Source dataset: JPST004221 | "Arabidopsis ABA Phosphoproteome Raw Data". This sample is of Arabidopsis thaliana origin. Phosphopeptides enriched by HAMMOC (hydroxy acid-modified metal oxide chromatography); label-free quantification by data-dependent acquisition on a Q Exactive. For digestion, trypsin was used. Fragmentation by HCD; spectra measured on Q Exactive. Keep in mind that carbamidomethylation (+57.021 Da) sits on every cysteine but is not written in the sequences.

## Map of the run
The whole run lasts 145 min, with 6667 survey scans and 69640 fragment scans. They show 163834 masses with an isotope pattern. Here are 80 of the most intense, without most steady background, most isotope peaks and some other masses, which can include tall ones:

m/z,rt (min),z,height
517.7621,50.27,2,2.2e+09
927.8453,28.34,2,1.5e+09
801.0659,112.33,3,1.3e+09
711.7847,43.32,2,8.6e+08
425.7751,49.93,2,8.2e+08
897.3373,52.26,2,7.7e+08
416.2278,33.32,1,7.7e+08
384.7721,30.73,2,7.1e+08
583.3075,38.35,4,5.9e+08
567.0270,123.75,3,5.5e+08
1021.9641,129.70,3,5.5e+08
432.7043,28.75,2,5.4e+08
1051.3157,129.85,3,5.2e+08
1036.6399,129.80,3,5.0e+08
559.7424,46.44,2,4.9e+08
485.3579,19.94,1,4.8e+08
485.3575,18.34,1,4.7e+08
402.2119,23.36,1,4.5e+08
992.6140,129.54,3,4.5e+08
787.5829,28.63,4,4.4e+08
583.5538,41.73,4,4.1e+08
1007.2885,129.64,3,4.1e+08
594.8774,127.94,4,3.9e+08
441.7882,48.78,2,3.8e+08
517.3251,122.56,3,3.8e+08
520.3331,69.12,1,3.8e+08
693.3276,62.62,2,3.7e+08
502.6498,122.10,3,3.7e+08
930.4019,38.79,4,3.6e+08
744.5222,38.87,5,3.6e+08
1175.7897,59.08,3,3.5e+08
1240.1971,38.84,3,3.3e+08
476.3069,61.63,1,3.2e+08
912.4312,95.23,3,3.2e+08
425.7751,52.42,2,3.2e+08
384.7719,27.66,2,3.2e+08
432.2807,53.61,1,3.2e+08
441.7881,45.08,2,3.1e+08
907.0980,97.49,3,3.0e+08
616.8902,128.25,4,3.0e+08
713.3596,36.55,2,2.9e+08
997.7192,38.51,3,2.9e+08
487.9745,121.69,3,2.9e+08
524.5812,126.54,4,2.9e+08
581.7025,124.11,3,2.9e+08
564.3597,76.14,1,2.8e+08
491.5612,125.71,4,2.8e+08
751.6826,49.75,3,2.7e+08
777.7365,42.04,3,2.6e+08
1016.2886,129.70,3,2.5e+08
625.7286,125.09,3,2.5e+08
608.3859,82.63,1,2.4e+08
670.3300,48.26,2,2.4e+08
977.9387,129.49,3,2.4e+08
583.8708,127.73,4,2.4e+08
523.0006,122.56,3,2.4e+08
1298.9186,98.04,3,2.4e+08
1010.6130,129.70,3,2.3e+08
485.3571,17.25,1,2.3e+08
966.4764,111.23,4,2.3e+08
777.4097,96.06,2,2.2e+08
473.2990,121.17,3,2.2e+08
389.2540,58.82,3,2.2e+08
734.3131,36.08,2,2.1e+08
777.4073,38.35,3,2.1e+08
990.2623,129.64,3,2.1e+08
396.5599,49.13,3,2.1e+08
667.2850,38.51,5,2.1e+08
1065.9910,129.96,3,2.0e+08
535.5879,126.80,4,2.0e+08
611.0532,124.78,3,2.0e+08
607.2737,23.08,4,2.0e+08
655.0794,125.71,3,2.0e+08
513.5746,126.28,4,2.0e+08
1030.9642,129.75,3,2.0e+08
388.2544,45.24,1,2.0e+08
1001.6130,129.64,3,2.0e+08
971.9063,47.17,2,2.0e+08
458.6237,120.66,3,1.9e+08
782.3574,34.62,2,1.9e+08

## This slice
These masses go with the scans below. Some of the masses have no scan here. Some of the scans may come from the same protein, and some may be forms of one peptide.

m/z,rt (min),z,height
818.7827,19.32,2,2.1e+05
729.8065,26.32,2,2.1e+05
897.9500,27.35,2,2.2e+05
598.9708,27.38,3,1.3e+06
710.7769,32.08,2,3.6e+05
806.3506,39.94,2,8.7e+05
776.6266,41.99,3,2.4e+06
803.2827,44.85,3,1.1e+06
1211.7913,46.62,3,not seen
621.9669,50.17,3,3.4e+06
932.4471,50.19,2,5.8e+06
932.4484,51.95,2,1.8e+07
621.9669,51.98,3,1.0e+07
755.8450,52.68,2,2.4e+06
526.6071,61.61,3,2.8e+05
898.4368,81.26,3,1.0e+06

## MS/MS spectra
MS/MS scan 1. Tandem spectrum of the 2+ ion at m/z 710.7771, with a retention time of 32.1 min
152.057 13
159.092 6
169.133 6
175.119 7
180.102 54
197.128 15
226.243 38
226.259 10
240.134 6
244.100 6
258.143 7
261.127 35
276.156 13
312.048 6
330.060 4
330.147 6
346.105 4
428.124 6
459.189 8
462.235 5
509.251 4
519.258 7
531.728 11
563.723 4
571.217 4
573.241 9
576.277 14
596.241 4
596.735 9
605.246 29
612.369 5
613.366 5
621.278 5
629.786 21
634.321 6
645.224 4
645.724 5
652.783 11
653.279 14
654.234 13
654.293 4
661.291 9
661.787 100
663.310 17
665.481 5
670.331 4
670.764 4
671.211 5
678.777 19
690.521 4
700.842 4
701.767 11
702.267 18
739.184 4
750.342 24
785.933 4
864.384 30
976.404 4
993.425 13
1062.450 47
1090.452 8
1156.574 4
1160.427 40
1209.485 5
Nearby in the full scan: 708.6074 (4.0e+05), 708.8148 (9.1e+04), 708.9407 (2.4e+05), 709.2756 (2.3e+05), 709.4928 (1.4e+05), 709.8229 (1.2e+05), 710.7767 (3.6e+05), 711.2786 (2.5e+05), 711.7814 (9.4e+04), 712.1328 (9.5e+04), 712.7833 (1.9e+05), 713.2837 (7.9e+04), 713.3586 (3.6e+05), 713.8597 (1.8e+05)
Peptide call: LM[Oxidation]S[Phospho]ENSSGGWEK
Match confidence: very strong
Protein: Probable thiol methyltransferase 2 (HOL3, Q6AWU6)
Assignments:
159.092 → W immonium
197.128 → b2-CH4SO
258.143 → y2-H2O
261.127 → b2
276.156 → y2
330.147 → b3-H3PO4
428.124 → b3
459.189 → b4-H3PO4
462.235 → y3
519.258 → y4
531.728 → y10-H3PO4++
576.277 → y5
605.246 → y11-H3PO4++
645.224 → y11-H2O++
645.724 → y11-NH3++
654.234 → y11++
661.787 → p-H3PO4++
663.310 → y6
671.211 → b5
678.777 → p-CH4SO++
701.767 → p-H2O++
702.267 → p-NH3++
750.342 → y7
864.384 → y8
976.404 → y9-NH3
993.425 → y9
1062.450 → y10-H3PO4
1160.427 → y10
1209.485 → y11-H3PO4

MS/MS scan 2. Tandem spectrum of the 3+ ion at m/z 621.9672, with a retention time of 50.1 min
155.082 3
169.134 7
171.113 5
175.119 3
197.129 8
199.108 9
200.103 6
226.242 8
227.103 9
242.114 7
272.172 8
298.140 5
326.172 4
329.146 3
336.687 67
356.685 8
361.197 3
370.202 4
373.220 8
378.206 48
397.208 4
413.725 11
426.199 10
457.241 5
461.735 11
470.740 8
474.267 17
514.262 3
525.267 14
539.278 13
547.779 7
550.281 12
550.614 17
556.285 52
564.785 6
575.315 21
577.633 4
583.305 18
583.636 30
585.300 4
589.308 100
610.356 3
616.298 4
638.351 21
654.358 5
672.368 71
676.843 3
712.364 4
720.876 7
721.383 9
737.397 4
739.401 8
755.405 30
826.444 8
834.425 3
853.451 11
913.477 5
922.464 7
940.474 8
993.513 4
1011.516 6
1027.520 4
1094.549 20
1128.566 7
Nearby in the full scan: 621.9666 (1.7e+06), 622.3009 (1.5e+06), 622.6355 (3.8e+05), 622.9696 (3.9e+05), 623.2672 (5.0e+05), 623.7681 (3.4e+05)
Peptide call: VPEAQITNSAT[Phospho]PTTTPR
Match confidence: very strong
Protein: hypothetical protein (AT9943_LOCUS17952, A0A7G2F9H7)
Assignments:
169.134 → a2
171.113 → internal-PT-CO
175.119 → y1
197.129 → b2
199.108 → internal-PT
200.103 → internal-AQ
227.103 → internal-PE
272.172 → y2
298.140 → internal-PEA
326.172 → b3
329.146 → internal-EAQ
336.687 → y6++
373.220 → y3
378.206 → y7-H3PO4++
397.208 → b4
413.725 → y8-H3PO4++
426.199 → internal-PEAQ
457.241 → y4-NH3
474.267 → y4
514.262 → y10-H3PO4++
525.267 → b5
564.785 → y11-H3PO4++
575.315 → y5
589.308 → p-H3PO4+++
610.356 → a6
638.351 → b6
654.358 → y6-H2O
672.368 → y6
720.876 → y14-H3PO4++
721.383 → b7-H2O
739.401 → b7
755.405 → y7-H3PO4
826.444 → y8-H3PO4
913.477 → y9-H3PO4
922.464 → b9-H2O
940.474 → b9
1011.516 → b10
1027.520 → y10-H3PO4
1094.549 → b11-H3PO4
1128.566 → y11-H3PO4

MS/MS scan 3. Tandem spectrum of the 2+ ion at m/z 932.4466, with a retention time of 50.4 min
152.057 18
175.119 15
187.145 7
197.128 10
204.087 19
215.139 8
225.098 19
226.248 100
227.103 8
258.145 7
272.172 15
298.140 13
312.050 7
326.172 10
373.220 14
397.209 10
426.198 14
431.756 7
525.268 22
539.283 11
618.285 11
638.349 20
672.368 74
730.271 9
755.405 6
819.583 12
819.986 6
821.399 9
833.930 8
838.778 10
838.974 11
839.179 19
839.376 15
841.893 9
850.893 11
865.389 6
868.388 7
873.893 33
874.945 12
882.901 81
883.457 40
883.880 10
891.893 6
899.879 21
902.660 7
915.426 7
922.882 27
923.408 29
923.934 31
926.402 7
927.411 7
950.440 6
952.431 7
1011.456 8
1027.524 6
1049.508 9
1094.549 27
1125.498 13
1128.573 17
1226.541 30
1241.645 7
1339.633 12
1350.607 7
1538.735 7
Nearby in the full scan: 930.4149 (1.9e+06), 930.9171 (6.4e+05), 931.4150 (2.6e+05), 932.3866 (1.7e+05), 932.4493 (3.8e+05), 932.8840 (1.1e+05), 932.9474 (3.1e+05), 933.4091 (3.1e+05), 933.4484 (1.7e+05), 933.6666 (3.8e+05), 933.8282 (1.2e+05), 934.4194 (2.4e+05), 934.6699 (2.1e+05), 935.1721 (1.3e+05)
The same neutral mass as scan 2, at another charge and at about the same time. The peaks in common include scan 2's b3, b4, b5, b6, y1, y2, y3 and y6.
Peptide call: VPEAQITNSAT[Phospho]PTTTPR
Match confidence: strong
Runners-up: VPEAQITNS[Phospho]ATPTTTPR (very weak)
The doubt is over which residue is modified.
Protein: hypothetical protein (AT9943_LOCUS17952, A0A7G2F9H7)
Assignments, taking the likeliest candidate:
175.119 → y1
187.145 → internal-IT-CO
197.128 → b2
215.139 → internal-IT
227.103 → internal-PE
272.172 → y2
298.140 → internal-PEA
326.172 → b3
373.220 → y3
397.209 → b4
426.198 → internal-PEAQ
525.268 → b5
539.283 → internal-PEAQI
638.349 → b6
672.368 → y6
755.405 → y7-H3PO4
833.930 → y16-H3PO4++
883.457 → p-H3PO4++
923.934 → p-NH3++
1011.456 → y9
1027.524 → y10-H3PO4
1094.549 → b11-H3PO4
1125.498 → y10
1128.573 → y11-H3PO4
1226.541 → y11
1241.645 → y12-H3PO4
1339.633 → y12
1538.735 → y14

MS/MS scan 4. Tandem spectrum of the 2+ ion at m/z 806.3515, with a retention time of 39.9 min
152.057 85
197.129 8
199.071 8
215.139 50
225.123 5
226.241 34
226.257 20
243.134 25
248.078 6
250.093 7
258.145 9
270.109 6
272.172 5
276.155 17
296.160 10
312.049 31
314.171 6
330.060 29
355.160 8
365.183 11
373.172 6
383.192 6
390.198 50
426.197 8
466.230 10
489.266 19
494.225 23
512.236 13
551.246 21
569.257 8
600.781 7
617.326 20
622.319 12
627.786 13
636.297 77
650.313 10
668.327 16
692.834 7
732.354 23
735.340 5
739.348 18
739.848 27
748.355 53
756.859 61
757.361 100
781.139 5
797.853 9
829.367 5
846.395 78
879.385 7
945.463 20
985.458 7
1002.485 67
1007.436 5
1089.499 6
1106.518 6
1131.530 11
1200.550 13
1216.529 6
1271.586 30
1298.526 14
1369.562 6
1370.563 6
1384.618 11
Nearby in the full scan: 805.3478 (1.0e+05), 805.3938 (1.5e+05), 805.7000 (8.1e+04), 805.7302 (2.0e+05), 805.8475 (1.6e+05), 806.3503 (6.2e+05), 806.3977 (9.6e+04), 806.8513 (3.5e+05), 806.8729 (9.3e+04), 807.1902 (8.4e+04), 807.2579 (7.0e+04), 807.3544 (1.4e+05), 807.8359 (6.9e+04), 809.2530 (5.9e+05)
Peptide call: EIAS[Phospho]EGVNDQVNEK
Match confidence: very strong
Protein: At5g12410 (At5g12410, Q94CK1)
Assignments:
215.139 → a2
225.123 → b2-H2O
243.134 → b2
258.145 → y2-H2O
276.155 → y2
296.160 → b3-H2O
314.171 → b3
373.172 → y3-NH3
383.192 → b4-H3PO4
390.198 → y3
489.266 → y4
512.236 → b5-H3PO4
569.257 → b6-H3PO4
600.781 → y11-H3PO4++
617.326 → y5
636.297 → y12-H3PO4++
668.327 → b7-H3PO4
692.834 → y13-H3PO4++
732.354 → y6
757.361 → p-H3PO4++
829.367 → y7-NH3
846.395 → y7
945.463 → y8
985.458 → y9-NH3
1002.485 → y9
1131.530 → y10
1200.550 → y11-H3PO4
1271.586 → y12-H3PO4
1298.526 → y11
1369.562 → y12
1370.563 → y12 13C

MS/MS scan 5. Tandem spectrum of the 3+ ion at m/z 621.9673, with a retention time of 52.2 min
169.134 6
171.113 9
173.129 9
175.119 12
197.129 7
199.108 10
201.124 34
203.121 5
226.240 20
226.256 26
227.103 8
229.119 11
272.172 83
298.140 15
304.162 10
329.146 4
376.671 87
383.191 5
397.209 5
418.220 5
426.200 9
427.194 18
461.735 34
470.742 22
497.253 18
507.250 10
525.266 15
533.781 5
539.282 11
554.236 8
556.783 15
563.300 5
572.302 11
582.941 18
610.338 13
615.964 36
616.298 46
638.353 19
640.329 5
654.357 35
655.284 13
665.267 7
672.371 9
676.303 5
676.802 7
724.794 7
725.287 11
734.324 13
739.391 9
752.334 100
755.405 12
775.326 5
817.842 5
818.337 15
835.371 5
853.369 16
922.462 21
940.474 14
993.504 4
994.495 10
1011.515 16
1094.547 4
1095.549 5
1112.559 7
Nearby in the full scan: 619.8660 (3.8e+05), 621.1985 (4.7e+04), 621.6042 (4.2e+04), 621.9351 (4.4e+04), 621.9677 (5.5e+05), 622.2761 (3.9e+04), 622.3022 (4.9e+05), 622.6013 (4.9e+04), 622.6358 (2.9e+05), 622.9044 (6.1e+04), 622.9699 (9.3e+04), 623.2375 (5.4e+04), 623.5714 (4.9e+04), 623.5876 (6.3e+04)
Same precursor as scan 2, but 2 min later. A modification may sit on another residue here, which would move the fragments between the two sites. The peaks in common include that scan's b4, b5, b6, b7, b9, b10, y1 and y2.
Peptide call: VPEAQITNSATPTTT[Phospho]PR
Match confidence: strong
Runners-up: VPEAQITNSATPTT[Phospho]TPR (very weak)
The doubt is over which residue is modified.
Protein: hypothetical protein (AT9943_LOCUS17952, A0A7G2F9H7)
Assignments, taking the likeliest candidate:
169.134 → a2
171.113 → internal-TP-CO
175.119 → y1
197.129 → b2
199.108 → internal-TP
227.103 → internal-PE
272.172 → y2
298.140 → internal-PEA
329.146 → internal-EAQ
376.671 → y6++
397.209 → b4
426.200 → internal-PEAQ
427.194 → y7++
525.266 → b5
539.282 → internal-PEAQI
554.236 → y4
615.964 → p-H2O+++
616.298 → p-NH3+++
638.353 → b6
640.329 → internal-PEAQIT
654.357 → y6-H3PO4
655.284 → y5
734.324 → y6-H2O
739.391 → b7
752.334 → y6
755.405 → y7-H3PO4
835.371 → y7-H2O
922.462 → b9-H2O
940.474 → b9
993.504 → b10-H2O
994.495 → b10-NH3
1011.515 → b10
1094.547 → b11-H2O
1095.549 → b11-H2O 13C
1112.559 → b11

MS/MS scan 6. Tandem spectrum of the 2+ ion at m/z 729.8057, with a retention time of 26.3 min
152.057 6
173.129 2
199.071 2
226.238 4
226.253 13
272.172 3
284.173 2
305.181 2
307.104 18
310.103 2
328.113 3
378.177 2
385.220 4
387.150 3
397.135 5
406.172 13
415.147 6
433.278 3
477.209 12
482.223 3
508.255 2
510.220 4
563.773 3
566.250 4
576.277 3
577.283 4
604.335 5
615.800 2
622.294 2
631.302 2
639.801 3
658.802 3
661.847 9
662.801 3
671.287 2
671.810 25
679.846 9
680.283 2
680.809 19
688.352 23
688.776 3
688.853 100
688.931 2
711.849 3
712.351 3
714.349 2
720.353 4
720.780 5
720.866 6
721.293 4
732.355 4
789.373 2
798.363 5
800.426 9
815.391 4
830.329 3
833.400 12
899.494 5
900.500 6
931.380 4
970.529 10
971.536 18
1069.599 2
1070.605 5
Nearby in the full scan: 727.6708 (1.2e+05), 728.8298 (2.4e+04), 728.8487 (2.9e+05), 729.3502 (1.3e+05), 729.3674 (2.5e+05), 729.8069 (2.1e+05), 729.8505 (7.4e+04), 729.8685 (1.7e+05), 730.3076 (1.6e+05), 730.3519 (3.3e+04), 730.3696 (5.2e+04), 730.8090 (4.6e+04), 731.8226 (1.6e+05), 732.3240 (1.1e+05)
Peptide call: [Gln->pyro-Glu]-QSESITS[Phospho]DDKSAK
Match confidence: strong
Protein: hypothetical protein (AT9943_LOCUS17952, A0A7G2F9H7)
Assignments:
199.071 → b2
305.181 → y3
310.103 → b3-H2O
328.113 → b3
387.150 → a4
397.135 → b4-H2O
415.147 → b4
433.278 → y4
510.220 → b5-H2O
566.250 → y10++
680.809 → p-H3PO4++
721.293 → p-NH3++
732.355 → y7-H3PO4
830.329 → y7
833.400 → y8-H3PO4
931.380 → y8

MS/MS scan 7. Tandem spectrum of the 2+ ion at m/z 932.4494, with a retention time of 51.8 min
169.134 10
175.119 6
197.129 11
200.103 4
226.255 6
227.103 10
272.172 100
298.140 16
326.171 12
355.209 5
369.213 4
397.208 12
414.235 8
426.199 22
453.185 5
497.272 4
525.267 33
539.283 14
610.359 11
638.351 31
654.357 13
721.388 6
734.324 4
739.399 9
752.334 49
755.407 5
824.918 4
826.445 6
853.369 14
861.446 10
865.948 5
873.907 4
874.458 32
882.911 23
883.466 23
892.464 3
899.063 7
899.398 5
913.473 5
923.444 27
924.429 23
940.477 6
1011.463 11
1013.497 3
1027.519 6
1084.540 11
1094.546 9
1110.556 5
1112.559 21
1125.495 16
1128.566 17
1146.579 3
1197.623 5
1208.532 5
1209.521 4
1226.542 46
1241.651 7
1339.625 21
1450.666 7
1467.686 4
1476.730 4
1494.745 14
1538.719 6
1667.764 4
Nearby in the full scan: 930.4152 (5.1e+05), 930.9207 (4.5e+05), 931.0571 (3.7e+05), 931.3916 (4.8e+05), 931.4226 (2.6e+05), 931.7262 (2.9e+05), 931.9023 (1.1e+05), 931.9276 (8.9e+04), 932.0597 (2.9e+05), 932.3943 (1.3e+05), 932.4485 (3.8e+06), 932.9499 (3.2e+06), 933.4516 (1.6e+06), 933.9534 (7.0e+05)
The same neutral mass as scan 5, in a different charge state and at about the same time. Shared peaks include scan 5's b5, b6, b7, b9, b11, y1, y2 and y6.
Peptide call: VPEAQITNSATPTTT[Phospho]PR
Match confidence: very strong
Protein: hypothetical protein (AT9943_LOCUS17952, A0A7G2F9H7)
Assignments:
169.134 → a2
175.119 → y1
197.129 → b2
200.103 → internal-AQ
227.103 → internal-PE
272.172 → y2
298.140 → internal-PEA
326.171 → b3
355.209 → y3-H3PO4
369.213 → a4
397.208 → b4
414.235 → internal-AQIT
426.199 → internal-PEAQ
453.185 → y3
497.272 → a5
525.267 → b5
539.283 → internal-PEAQI
610.359 → a6
638.351 → b6
654.357 → y6-H3PO4
721.388 → b7-H2O
734.324 → y6-H2O
739.399 → b7
752.334 → y6
755.407 → y7-H3PO4
826.445 → y8-H3PO4
873.907 → y16-H2O++
882.911 → y16++
883.466 → p-H3PO4++
913.473 → y9-H3PO4
923.444 → p-H2O++
940.477 → b9
1027.519 → y10-H3PO4
1094.546 → b11-H2O
1112.559 → b11
1125.495 → y10
1128.566 → y11-H3PO4
1208.532 → y11-H2O
1209.521 → y11-NH3
1226.542 → y11
1241.651 → y12-H3PO4
1339.625 → y12
1450.666 → y13-NH3
1467.686 → y13
1494.745 → b15-H3PO4
1538.719 → y14
1667.764 → y15

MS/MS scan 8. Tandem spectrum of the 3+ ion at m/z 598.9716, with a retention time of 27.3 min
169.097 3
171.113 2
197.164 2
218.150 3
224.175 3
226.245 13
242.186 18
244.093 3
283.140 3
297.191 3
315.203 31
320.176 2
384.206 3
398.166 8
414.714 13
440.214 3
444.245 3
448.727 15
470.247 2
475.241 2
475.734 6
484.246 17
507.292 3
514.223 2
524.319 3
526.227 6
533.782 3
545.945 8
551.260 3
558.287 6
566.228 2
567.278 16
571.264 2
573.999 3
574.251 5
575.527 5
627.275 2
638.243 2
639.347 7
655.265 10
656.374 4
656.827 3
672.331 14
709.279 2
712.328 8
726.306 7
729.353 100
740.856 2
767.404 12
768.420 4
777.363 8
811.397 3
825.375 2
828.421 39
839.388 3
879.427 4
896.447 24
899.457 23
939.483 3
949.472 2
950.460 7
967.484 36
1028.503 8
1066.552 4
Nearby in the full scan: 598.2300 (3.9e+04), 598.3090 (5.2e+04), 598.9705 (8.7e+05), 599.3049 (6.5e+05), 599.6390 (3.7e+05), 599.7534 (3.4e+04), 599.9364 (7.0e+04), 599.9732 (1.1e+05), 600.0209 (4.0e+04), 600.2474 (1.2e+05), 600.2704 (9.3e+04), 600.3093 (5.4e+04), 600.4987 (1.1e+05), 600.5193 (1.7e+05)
Peptide call: KLPANDQEAVGNNEPAK
Match confidence: very strong
Protein: hypothetical protein (AT9943_LOCUS17952, A0A7G2F9H7)
Assignments:
169.097 → internal-PA
171.113 → internal-AV
218.150 → y2
224.175 → b2-H2O
242.186 → b2
244.093 → internal-DQ
283.140 → internal-PAN
297.191 → y3-H2O
315.203 → y3
320.176 → b6++
384.206 → b7++
398.166 → internal-PAND
414.714 → y8++
440.214 → b8-NH3++
444.245 → y4
448.727 → b8++
475.241 → b9-H2O++
475.734 → b9-NH3++
484.246 → b9++
507.292 → b5-NH3
524.319 → b5
526.227 → internal-PANDQ
533.782 → b10++
558.287 → y5
639.347 → b6
655.265 → internal-PANDQE
672.331 → y6
712.328 → y7-NH3
729.353 → y7
740.856 → b14++
767.404 → b7
777.363 → y15++
811.397 → y8-NH3
828.421 → y8
879.427 → b8-NH3
896.447 → b8
899.457 → y9
939.483 → a9
949.472 → b9-H2O
950.460 → b9-NH3
967.484 → b9
1028.503 → y10
1066.552 → b10

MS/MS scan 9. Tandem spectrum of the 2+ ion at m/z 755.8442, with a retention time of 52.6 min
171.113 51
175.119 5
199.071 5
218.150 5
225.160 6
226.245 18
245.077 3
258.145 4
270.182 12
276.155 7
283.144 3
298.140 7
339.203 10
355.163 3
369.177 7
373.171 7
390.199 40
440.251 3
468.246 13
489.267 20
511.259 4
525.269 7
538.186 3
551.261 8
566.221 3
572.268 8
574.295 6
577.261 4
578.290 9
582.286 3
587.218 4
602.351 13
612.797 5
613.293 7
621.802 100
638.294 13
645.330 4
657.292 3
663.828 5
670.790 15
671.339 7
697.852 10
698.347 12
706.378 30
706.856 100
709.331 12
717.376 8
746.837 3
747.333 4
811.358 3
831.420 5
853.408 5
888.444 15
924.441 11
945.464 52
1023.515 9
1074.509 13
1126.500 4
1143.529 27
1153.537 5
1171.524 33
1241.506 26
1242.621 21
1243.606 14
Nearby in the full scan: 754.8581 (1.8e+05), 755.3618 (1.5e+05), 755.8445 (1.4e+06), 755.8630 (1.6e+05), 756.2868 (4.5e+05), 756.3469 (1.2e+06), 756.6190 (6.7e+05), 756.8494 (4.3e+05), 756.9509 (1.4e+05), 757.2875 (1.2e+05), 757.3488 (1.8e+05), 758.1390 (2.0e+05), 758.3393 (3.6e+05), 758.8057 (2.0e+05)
Peptide call: AVVS[Phospho]EGGNDLVNEK
Match confidence: very strong
Protein: At5g12410 (At5g12410, Q94CK1)
Assignments:
171.113 → b2
258.145 → y2-H2O
270.182 → b3
276.155 → y2
339.203 → b4-H3PO4
373.171 → y3-NH3
390.199 → y3
468.246 → b5-H3PO4
489.267 → y4
525.269 → b6-H3PO4
566.221 → b5
572.268 → y11-H3PO4++
582.286 → b7-H3PO4
602.351 → y5
621.802 → y12-H3PO4++
670.790 → y12++
671.339 → y13-H3PO4++
706.856 → p-H3PO4++
717.376 → y6
746.837 → p-H2O++
747.333 → p-NH3++
811.358 → b9-H3PO4
831.420 → y7
888.444 → y8
924.441 → b10-H3PO4
945.464 → y9
1023.515 → b11-H3PO4
1074.509 → y10
1143.529 → y11-H3PO4
1241.506 → y11

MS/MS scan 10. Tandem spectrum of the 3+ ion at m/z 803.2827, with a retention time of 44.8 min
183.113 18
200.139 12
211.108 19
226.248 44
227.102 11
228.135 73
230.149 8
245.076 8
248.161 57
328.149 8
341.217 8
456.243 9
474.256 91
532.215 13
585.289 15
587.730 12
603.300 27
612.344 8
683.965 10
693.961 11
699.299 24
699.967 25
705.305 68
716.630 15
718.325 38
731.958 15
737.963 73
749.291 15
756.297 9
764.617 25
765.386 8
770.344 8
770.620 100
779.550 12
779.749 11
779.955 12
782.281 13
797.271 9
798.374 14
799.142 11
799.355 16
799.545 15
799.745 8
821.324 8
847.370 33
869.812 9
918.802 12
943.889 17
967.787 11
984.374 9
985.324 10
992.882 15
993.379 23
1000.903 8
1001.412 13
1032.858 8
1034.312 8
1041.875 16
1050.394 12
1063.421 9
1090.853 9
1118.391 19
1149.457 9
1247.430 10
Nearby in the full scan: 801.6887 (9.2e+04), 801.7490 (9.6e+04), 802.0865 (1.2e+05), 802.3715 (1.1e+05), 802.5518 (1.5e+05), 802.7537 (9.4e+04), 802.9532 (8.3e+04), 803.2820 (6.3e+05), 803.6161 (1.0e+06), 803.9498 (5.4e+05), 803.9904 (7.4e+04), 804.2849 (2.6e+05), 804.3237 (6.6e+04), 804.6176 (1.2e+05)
Peptide call: LNLDRS[Phospho]S[Phospho]GDES[Phospho]M[Oxidation]EDEPETK
Match confidence: very strong
Protein: hypothetical protein (AT9943_LOCUS17952, A0A7G2F9H7)
Assignments:
200.139 → a2
211.108 → b2-NH3
227.102 → internal-EP
228.135 → b2
230.149 → y2-H2O
245.076 → internal-DE
248.161 → y2
328.149 → internal-PET
341.217 → b3
456.243 → b4
474.256 → y4
532.215 → y9-H3PO4++
585.289 → y5-H2O
603.300 → y5
612.344 → b5
718.325 → y6
770.620 → p-H3PO4+++
797.271 → p-H2O+++
847.370 → y7
918.802 → b15-H3PO4++
967.787 → b15++
985.324 → y16-H3PO4++
1034.312 → y16++
1041.875 → y17-H3PO4++
1063.421 → y9-H3PO4
1090.853 → y17++
1118.391 → b9
1149.457 → b10-H3PO4
1247.430 → b10

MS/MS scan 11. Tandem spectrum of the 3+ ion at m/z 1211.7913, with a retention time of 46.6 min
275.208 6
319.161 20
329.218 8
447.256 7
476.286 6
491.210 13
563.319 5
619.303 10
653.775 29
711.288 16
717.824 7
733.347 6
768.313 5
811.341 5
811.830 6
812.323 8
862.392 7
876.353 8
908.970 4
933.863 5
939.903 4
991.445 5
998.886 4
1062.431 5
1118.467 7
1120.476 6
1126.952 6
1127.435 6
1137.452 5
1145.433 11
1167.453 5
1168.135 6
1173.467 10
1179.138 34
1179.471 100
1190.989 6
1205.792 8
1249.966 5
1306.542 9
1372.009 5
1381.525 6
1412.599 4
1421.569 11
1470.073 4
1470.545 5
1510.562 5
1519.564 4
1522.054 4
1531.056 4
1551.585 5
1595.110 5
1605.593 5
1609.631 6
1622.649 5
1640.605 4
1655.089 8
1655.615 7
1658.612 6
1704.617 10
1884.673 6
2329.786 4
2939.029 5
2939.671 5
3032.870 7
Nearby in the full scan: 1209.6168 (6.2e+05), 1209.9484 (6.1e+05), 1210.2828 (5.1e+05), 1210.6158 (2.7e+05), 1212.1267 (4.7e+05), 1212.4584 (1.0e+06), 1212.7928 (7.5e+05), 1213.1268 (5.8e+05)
Peptide call: KVTFSYS[Phospho]EDEDEEEDESNNGEEEENKGDGDK
Match confidence: moderate
Runners-up: KVTFSY[Phospho]SEDEDEEEDESNNGEEEENKGDGDK (very weak)
The doubt is over which residue is modified.
Protein: At5g12410 (At5g12410, Q94CK1)
Assignments, taking the likeliest candidate:
319.161 → y3
329.218 → b3
476.286 → b4
491.210 → y5
563.319 → b5
619.303 → y6
653.775 → y12++
733.347 → y7
811.341 → y15++
862.392 → y8
876.353 → b7-NH3
991.445 → y9
1120.476 → y10
1137.452 → b9
1179.138 → p-H3PO4+++
1179.471 → p-H3PO4+++ 13C
1205.792 → p-H2O+++
1306.542 → y12
1381.525 → b11
1412.599 → b12-H3PO4
1510.562 → b12

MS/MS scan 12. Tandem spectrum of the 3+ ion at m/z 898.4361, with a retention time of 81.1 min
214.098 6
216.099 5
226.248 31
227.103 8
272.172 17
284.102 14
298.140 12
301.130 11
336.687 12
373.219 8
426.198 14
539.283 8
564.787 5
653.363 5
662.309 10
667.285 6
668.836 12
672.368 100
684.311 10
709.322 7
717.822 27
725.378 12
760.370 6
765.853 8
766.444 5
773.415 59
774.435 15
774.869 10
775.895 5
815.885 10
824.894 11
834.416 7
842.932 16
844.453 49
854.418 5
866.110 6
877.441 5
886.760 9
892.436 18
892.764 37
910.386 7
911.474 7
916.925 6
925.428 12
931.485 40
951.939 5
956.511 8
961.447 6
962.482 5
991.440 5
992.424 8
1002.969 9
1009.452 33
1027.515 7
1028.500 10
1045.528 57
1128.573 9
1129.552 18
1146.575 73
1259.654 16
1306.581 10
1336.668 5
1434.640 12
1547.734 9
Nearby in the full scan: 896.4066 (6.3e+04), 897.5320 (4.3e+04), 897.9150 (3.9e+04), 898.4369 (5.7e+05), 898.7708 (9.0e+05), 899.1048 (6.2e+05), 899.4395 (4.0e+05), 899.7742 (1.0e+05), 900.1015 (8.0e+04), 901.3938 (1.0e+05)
Relative to scan 2, the neutral mass is about 829.41 Da heavier. Recurring here: that scan's y2, y3, y6 and y6++.
Peptide call: WNS[Phospho]NSIKVPEAQITNSATPTTTPR
Match confidence: weak
Runners-up: WNSNS[Phospho]IKVPEAQITNSATPTTTPR (weak)
The doubt is over which residue is modified.
Protein: hypothetical protein (AT9943_LOCUS17952, A0A7G2F9H7)
Assignments, taking the likeliest candidate:
216.099 → internal-TN
227.103 → internal-PE
272.172 → y2
284.102 → b2-NH3
298.140 → internal-PEA
301.130 → b2
336.687 → y6++
373.219 → y3
426.198 → internal-PEAQ
539.283 → internal-PEAQI
564.787 → y11-H2O++
668.836 → b12-H3PO4++
672.368 → y6
684.311 → b6-H3PO4
717.822 → b12++
725.378 → b13-H3PO4++
765.853 → b13-NH3++
773.415 → y7
775.895 → b14-H3PO4++
815.885 → b14-H2O++
824.894 → b14++
834.416 → y16-NH3++
842.932 → y16++
844.453 → y8
892.436 → p-H2O+++
892.764 → p-NH3+++
910.386 → b7
911.474 → b8-H3PO4
925.428 → b16++
931.485 → y9
951.939 → b17-H2O++
956.511 → y18++
962.482 → b18-H3PO4++
991.440 → b8-H2O
992.424 → b8-NH3
1009.452 → b8
1027.515 → y10-H2O
1028.500 → y10-NH3
1045.528 → y10
1128.573 → y11-H2O
1129.552 → y11-NH3
1146.575 → y11
1259.654 → y12
1306.581 → b11
1336.668 → b12-H3PO4
1434.640 → b12
1547.734 → b13

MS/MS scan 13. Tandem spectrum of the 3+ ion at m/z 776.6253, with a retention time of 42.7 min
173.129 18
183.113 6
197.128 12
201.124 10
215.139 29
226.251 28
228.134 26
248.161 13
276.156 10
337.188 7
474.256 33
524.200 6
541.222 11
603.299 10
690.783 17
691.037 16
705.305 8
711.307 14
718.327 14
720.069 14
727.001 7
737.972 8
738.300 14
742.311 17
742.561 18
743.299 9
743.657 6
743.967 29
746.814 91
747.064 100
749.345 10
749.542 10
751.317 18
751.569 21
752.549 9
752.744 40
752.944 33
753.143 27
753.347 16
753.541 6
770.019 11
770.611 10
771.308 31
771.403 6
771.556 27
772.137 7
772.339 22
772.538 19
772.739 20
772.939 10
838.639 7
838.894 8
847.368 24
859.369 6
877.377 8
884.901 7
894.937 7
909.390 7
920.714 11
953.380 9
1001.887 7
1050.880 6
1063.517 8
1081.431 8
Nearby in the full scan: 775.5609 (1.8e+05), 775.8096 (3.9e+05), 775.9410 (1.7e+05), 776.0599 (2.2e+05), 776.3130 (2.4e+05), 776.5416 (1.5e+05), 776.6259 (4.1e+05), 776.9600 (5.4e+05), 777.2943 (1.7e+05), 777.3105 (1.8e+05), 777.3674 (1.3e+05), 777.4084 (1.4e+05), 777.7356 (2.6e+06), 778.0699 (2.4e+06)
Compared with scan 10, this peptide measures about 79.97 Da lighter. Recurring here: that scan's b2, y2, y4, y5, y6 and y7. Shifted by that mass, divided by the ion's charge: that scan's y17++ to 1050.880.
Peptide call: LNLDRS[Phospho]S[Phospho]GDESM[Oxidation]EDEPETK
Match confidence: strong
Protein: hypothetical protein (AT9943_LOCUS17952, A0A7G2F9H7)
Assignments:
228.134 → b2
248.161 → y2
474.256 → y4
541.222 → y9++
603.299 → y5
718.327 → y6
743.967 → p-H3PO4+++
847.368 → y7
1001.887 → y17-H3PO4++
1050.880 → y17++
1081.431 → y9

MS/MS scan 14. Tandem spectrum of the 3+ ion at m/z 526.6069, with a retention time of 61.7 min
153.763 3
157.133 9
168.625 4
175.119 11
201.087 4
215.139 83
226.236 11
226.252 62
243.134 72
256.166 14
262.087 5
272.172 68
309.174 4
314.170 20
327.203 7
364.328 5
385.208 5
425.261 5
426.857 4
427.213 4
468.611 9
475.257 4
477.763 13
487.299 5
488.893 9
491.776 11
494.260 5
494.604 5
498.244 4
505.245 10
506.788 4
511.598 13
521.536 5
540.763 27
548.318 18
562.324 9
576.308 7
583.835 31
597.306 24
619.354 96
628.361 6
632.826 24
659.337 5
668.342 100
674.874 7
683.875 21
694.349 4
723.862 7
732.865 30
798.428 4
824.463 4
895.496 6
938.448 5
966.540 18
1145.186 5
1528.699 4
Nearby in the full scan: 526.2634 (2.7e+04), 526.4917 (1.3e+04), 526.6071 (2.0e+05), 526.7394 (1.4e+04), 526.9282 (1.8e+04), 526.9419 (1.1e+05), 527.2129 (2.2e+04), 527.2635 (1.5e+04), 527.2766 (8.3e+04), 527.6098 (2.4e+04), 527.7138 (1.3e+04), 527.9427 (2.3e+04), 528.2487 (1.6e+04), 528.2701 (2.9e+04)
Peptide call: LEAALAATEIRS[Phospho]PR
Match confidence: very strong
Protein: hypothetical protein (AN1_LOCUS9423, A0A5S9X2M9)
Assignments:
175.119 → y1
201.087 → internal-EA
215.139 → a2
243.134 → b2
256.166 → internal-AAL
272.172 → y2
314.170 → b3
327.203 → internal-AALA
385.208 → b4
491.776 → y9-H3PO4++
505.245 → y8++
540.763 → y9++
548.318 → y10-H3PO4++
583.835 → y11-H3PO4++
597.306 → y10++
619.354 → y12-H3PO4++
632.826 → y11++
659.337 → y12-H2O++
668.342 → y12++
683.875 → y13-H3PO4++
723.862 → y13-H2O++
732.865 → y13++
938.448 → y7

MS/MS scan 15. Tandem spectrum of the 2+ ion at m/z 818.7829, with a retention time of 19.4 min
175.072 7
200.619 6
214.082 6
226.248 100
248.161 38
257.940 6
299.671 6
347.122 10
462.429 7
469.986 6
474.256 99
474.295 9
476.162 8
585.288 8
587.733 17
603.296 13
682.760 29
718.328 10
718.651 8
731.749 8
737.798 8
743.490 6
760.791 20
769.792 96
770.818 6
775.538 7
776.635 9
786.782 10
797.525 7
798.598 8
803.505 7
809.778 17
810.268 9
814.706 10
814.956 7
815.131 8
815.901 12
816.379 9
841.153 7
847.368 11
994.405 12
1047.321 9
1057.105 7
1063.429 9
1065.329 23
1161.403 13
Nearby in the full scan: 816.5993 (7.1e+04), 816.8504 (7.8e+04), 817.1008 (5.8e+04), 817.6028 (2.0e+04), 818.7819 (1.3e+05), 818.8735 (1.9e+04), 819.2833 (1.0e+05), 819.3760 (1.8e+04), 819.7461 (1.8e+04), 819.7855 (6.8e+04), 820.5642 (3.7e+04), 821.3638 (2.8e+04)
Relative to scan 13, this peptide measures about 691.30 Da lighter. Recurring here: that scan's y2, y4, y5, y6 and y7.
Peptide call: SSGDES[Phospho]M[Oxidation]EDEPETK
Match confidence: very strong
Protein: hypothetical protein (AT9943_LOCUS17952, A0A7G2F9H7)
Assignments:
175.072 → b2
214.082 → b3-H2O
248.161 → y2
347.122 → b4
474.256 → y4
476.162 → b5
585.288 → y5-H2O
603.296 → y5
682.760 → y12-H3PO4++
718.328 → y6
731.749 → y12++
769.792 → p-H3PO4++
786.782 → p-CH4SO++
809.778 → p-H2O++
810.268 → p-NH3++
847.368 → y7
994.405 → y8
1063.429 → y9-H3PO4
1065.329 → b10-H3PO4
1161.403 → y9

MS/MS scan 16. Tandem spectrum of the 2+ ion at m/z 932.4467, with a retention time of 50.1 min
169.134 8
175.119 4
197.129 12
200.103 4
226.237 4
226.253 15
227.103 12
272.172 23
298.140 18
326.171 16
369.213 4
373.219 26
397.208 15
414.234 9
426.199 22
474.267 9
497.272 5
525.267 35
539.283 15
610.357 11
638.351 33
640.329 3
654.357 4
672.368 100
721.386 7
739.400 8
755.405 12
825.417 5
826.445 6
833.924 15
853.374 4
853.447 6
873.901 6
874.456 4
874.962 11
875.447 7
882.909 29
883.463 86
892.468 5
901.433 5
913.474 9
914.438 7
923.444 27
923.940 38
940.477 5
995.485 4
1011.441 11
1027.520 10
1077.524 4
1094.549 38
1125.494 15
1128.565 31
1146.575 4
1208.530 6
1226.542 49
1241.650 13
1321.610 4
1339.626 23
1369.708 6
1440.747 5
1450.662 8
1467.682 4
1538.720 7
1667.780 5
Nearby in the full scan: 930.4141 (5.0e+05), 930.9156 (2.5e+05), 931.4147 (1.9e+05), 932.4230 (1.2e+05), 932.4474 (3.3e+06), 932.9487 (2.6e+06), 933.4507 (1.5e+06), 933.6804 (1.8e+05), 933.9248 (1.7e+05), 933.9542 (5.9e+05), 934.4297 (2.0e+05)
Same precursor as scan 3 and at about the same time. The peaks in common include scan 3's y1, y2, y3, y6, y10, y11, y12 and y14.
Peptide call: VPEAQITNSAT[Phospho]PTTTPR
Match confidence: very strong
Protein: hypothetical protein (AT9943_LOCUS17952, A0A7G2F9H7)
Assignments:
169.134 → a2
175.119 → y1
197.129 → b2
200.103 → internal-AQ
227.103 → internal-PE
272.172 → y2
298.140 → internal-PEA
326.171 → b3
369.213 → a4
373.219 → y3
397.208 → b4
414.234 → internal-AQIT
426.199 → internal-PEAQ
474.267 → y4
497.272 → a5
525.267 → b5
539.283 → internal-PEAQI
610.357 → a6
638.351 → b6
640.329 → internal-PEAQIT
654.357 → y6-H2O
672.368 → y6
721.386 → b7-H2O
739.400 → b7
755.405 → y7-H3PO4
826.445 → y8-H3PO4
833.924 → y16-H3PO4++
853.447 → b8
873.901 → y16-H2O++
882.909 → y16++
883.463 → p-H3PO4++
913.474 → y9-H3PO4
923.444 → p-H2O++
923.940 → p-NH3++
940.477 → b9
1027.520 → y10-H3PO4
1094.549 → b11-H3PO4
1125.494 → y10
1128.565 → y11-H3PO4
1208.530 → y11-H2O
1226.542 → y11
1241.650 → y12-H3PO4
1321.610 → y12-H2O
1339.626 → y12
1369.708 → y13-H3PO4
1440.747 → y14-H3PO4
1450.662 → y13-NH3
1467.682 → y13
1538.720 → y14

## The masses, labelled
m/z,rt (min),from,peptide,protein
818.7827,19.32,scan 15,SSGDES[Phospho]M[Oxidation]EDEPETK,hypothetical protein (A0A7G2F9H7)
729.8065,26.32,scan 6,[Gln->pyro-Glu]-QSESITS[Phospho]DDKSAK,hypothetical protein (A0A7G2F9H7)
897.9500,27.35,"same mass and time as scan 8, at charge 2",KLPANDQEAVGNNEPAK,hypothetical protein (A0A7G2F9H7)
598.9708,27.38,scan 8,KLPANDQEAVGNNEPAK,hypothetical protein (A0A7G2F9H7)
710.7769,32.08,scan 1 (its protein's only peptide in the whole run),LM[Oxidation]S[Phospho]ENSSGGWEK,HOL3 (rests on one peptide)
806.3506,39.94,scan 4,EIAS[Phospho]EGVNDQVNEK,At5g12410 (Q94CK1)
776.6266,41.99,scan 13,LNLDRS[Phospho]S[Phospho]GDESM[Oxidation]EDEPETK,hypothetical protein (A0A7G2F9H7)
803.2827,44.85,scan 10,LNLDRS[Phospho]S[Phospho]GDES[Phospho]M[Oxidation]EDEPETK,hypothetical protein (A0A7G2F9H7)
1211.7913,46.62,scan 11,KVTFSYS[Phospho]EDEDEEEDESNNGEEEENKGDGDK (site uncertain),At5g12410 (Q94CK1)
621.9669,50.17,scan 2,VPEAQITNSAT[Phospho]PTTTPR,hypothetical protein (A0A7G2F9H7)
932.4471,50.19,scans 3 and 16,VPEAQITNSAT[Phospho]PTTTPR,hypothetical protein (A0A7G2F9H7)
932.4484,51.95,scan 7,VPEAQITNSATPTTT[Phospho]PR,hypothetical protein (A0A7G2F9H7)
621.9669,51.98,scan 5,VPEAQITNSATPTTT[Phospho]PR (site uncertain),hypothetical protein (A0A7G2F9H7)
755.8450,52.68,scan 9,AVVS[Phospho]EGGNDLVNEK,At5g12410 (Q94CK1)
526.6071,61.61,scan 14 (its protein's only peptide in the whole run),LEAALAATEIRS[Phospho]PR,hypothetical protein (A0A5S9X2M9) (rests on one peptide)
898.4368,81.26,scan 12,WNS[Phospho]NSIKVPEAQITNSATPTTTPR (site uncertain),hypothetical protein (A0A7G2F9H7)

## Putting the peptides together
- Scans 2, 3, 5, 6, 7, 8, 10, 12, 13, 15 and 16: 6 peptides of hypothetical protein (AT9943_LOCUS17952, A0A7G2F9H7). These scans cover residues 314-345, 380-396 and 400-423 of its 635 residues.
- Scans 4, 9 and 11: 3 peptides of At5g12410 (At5g12410, Q94CK1). These scans cover residues 83-141 of its 376 residues.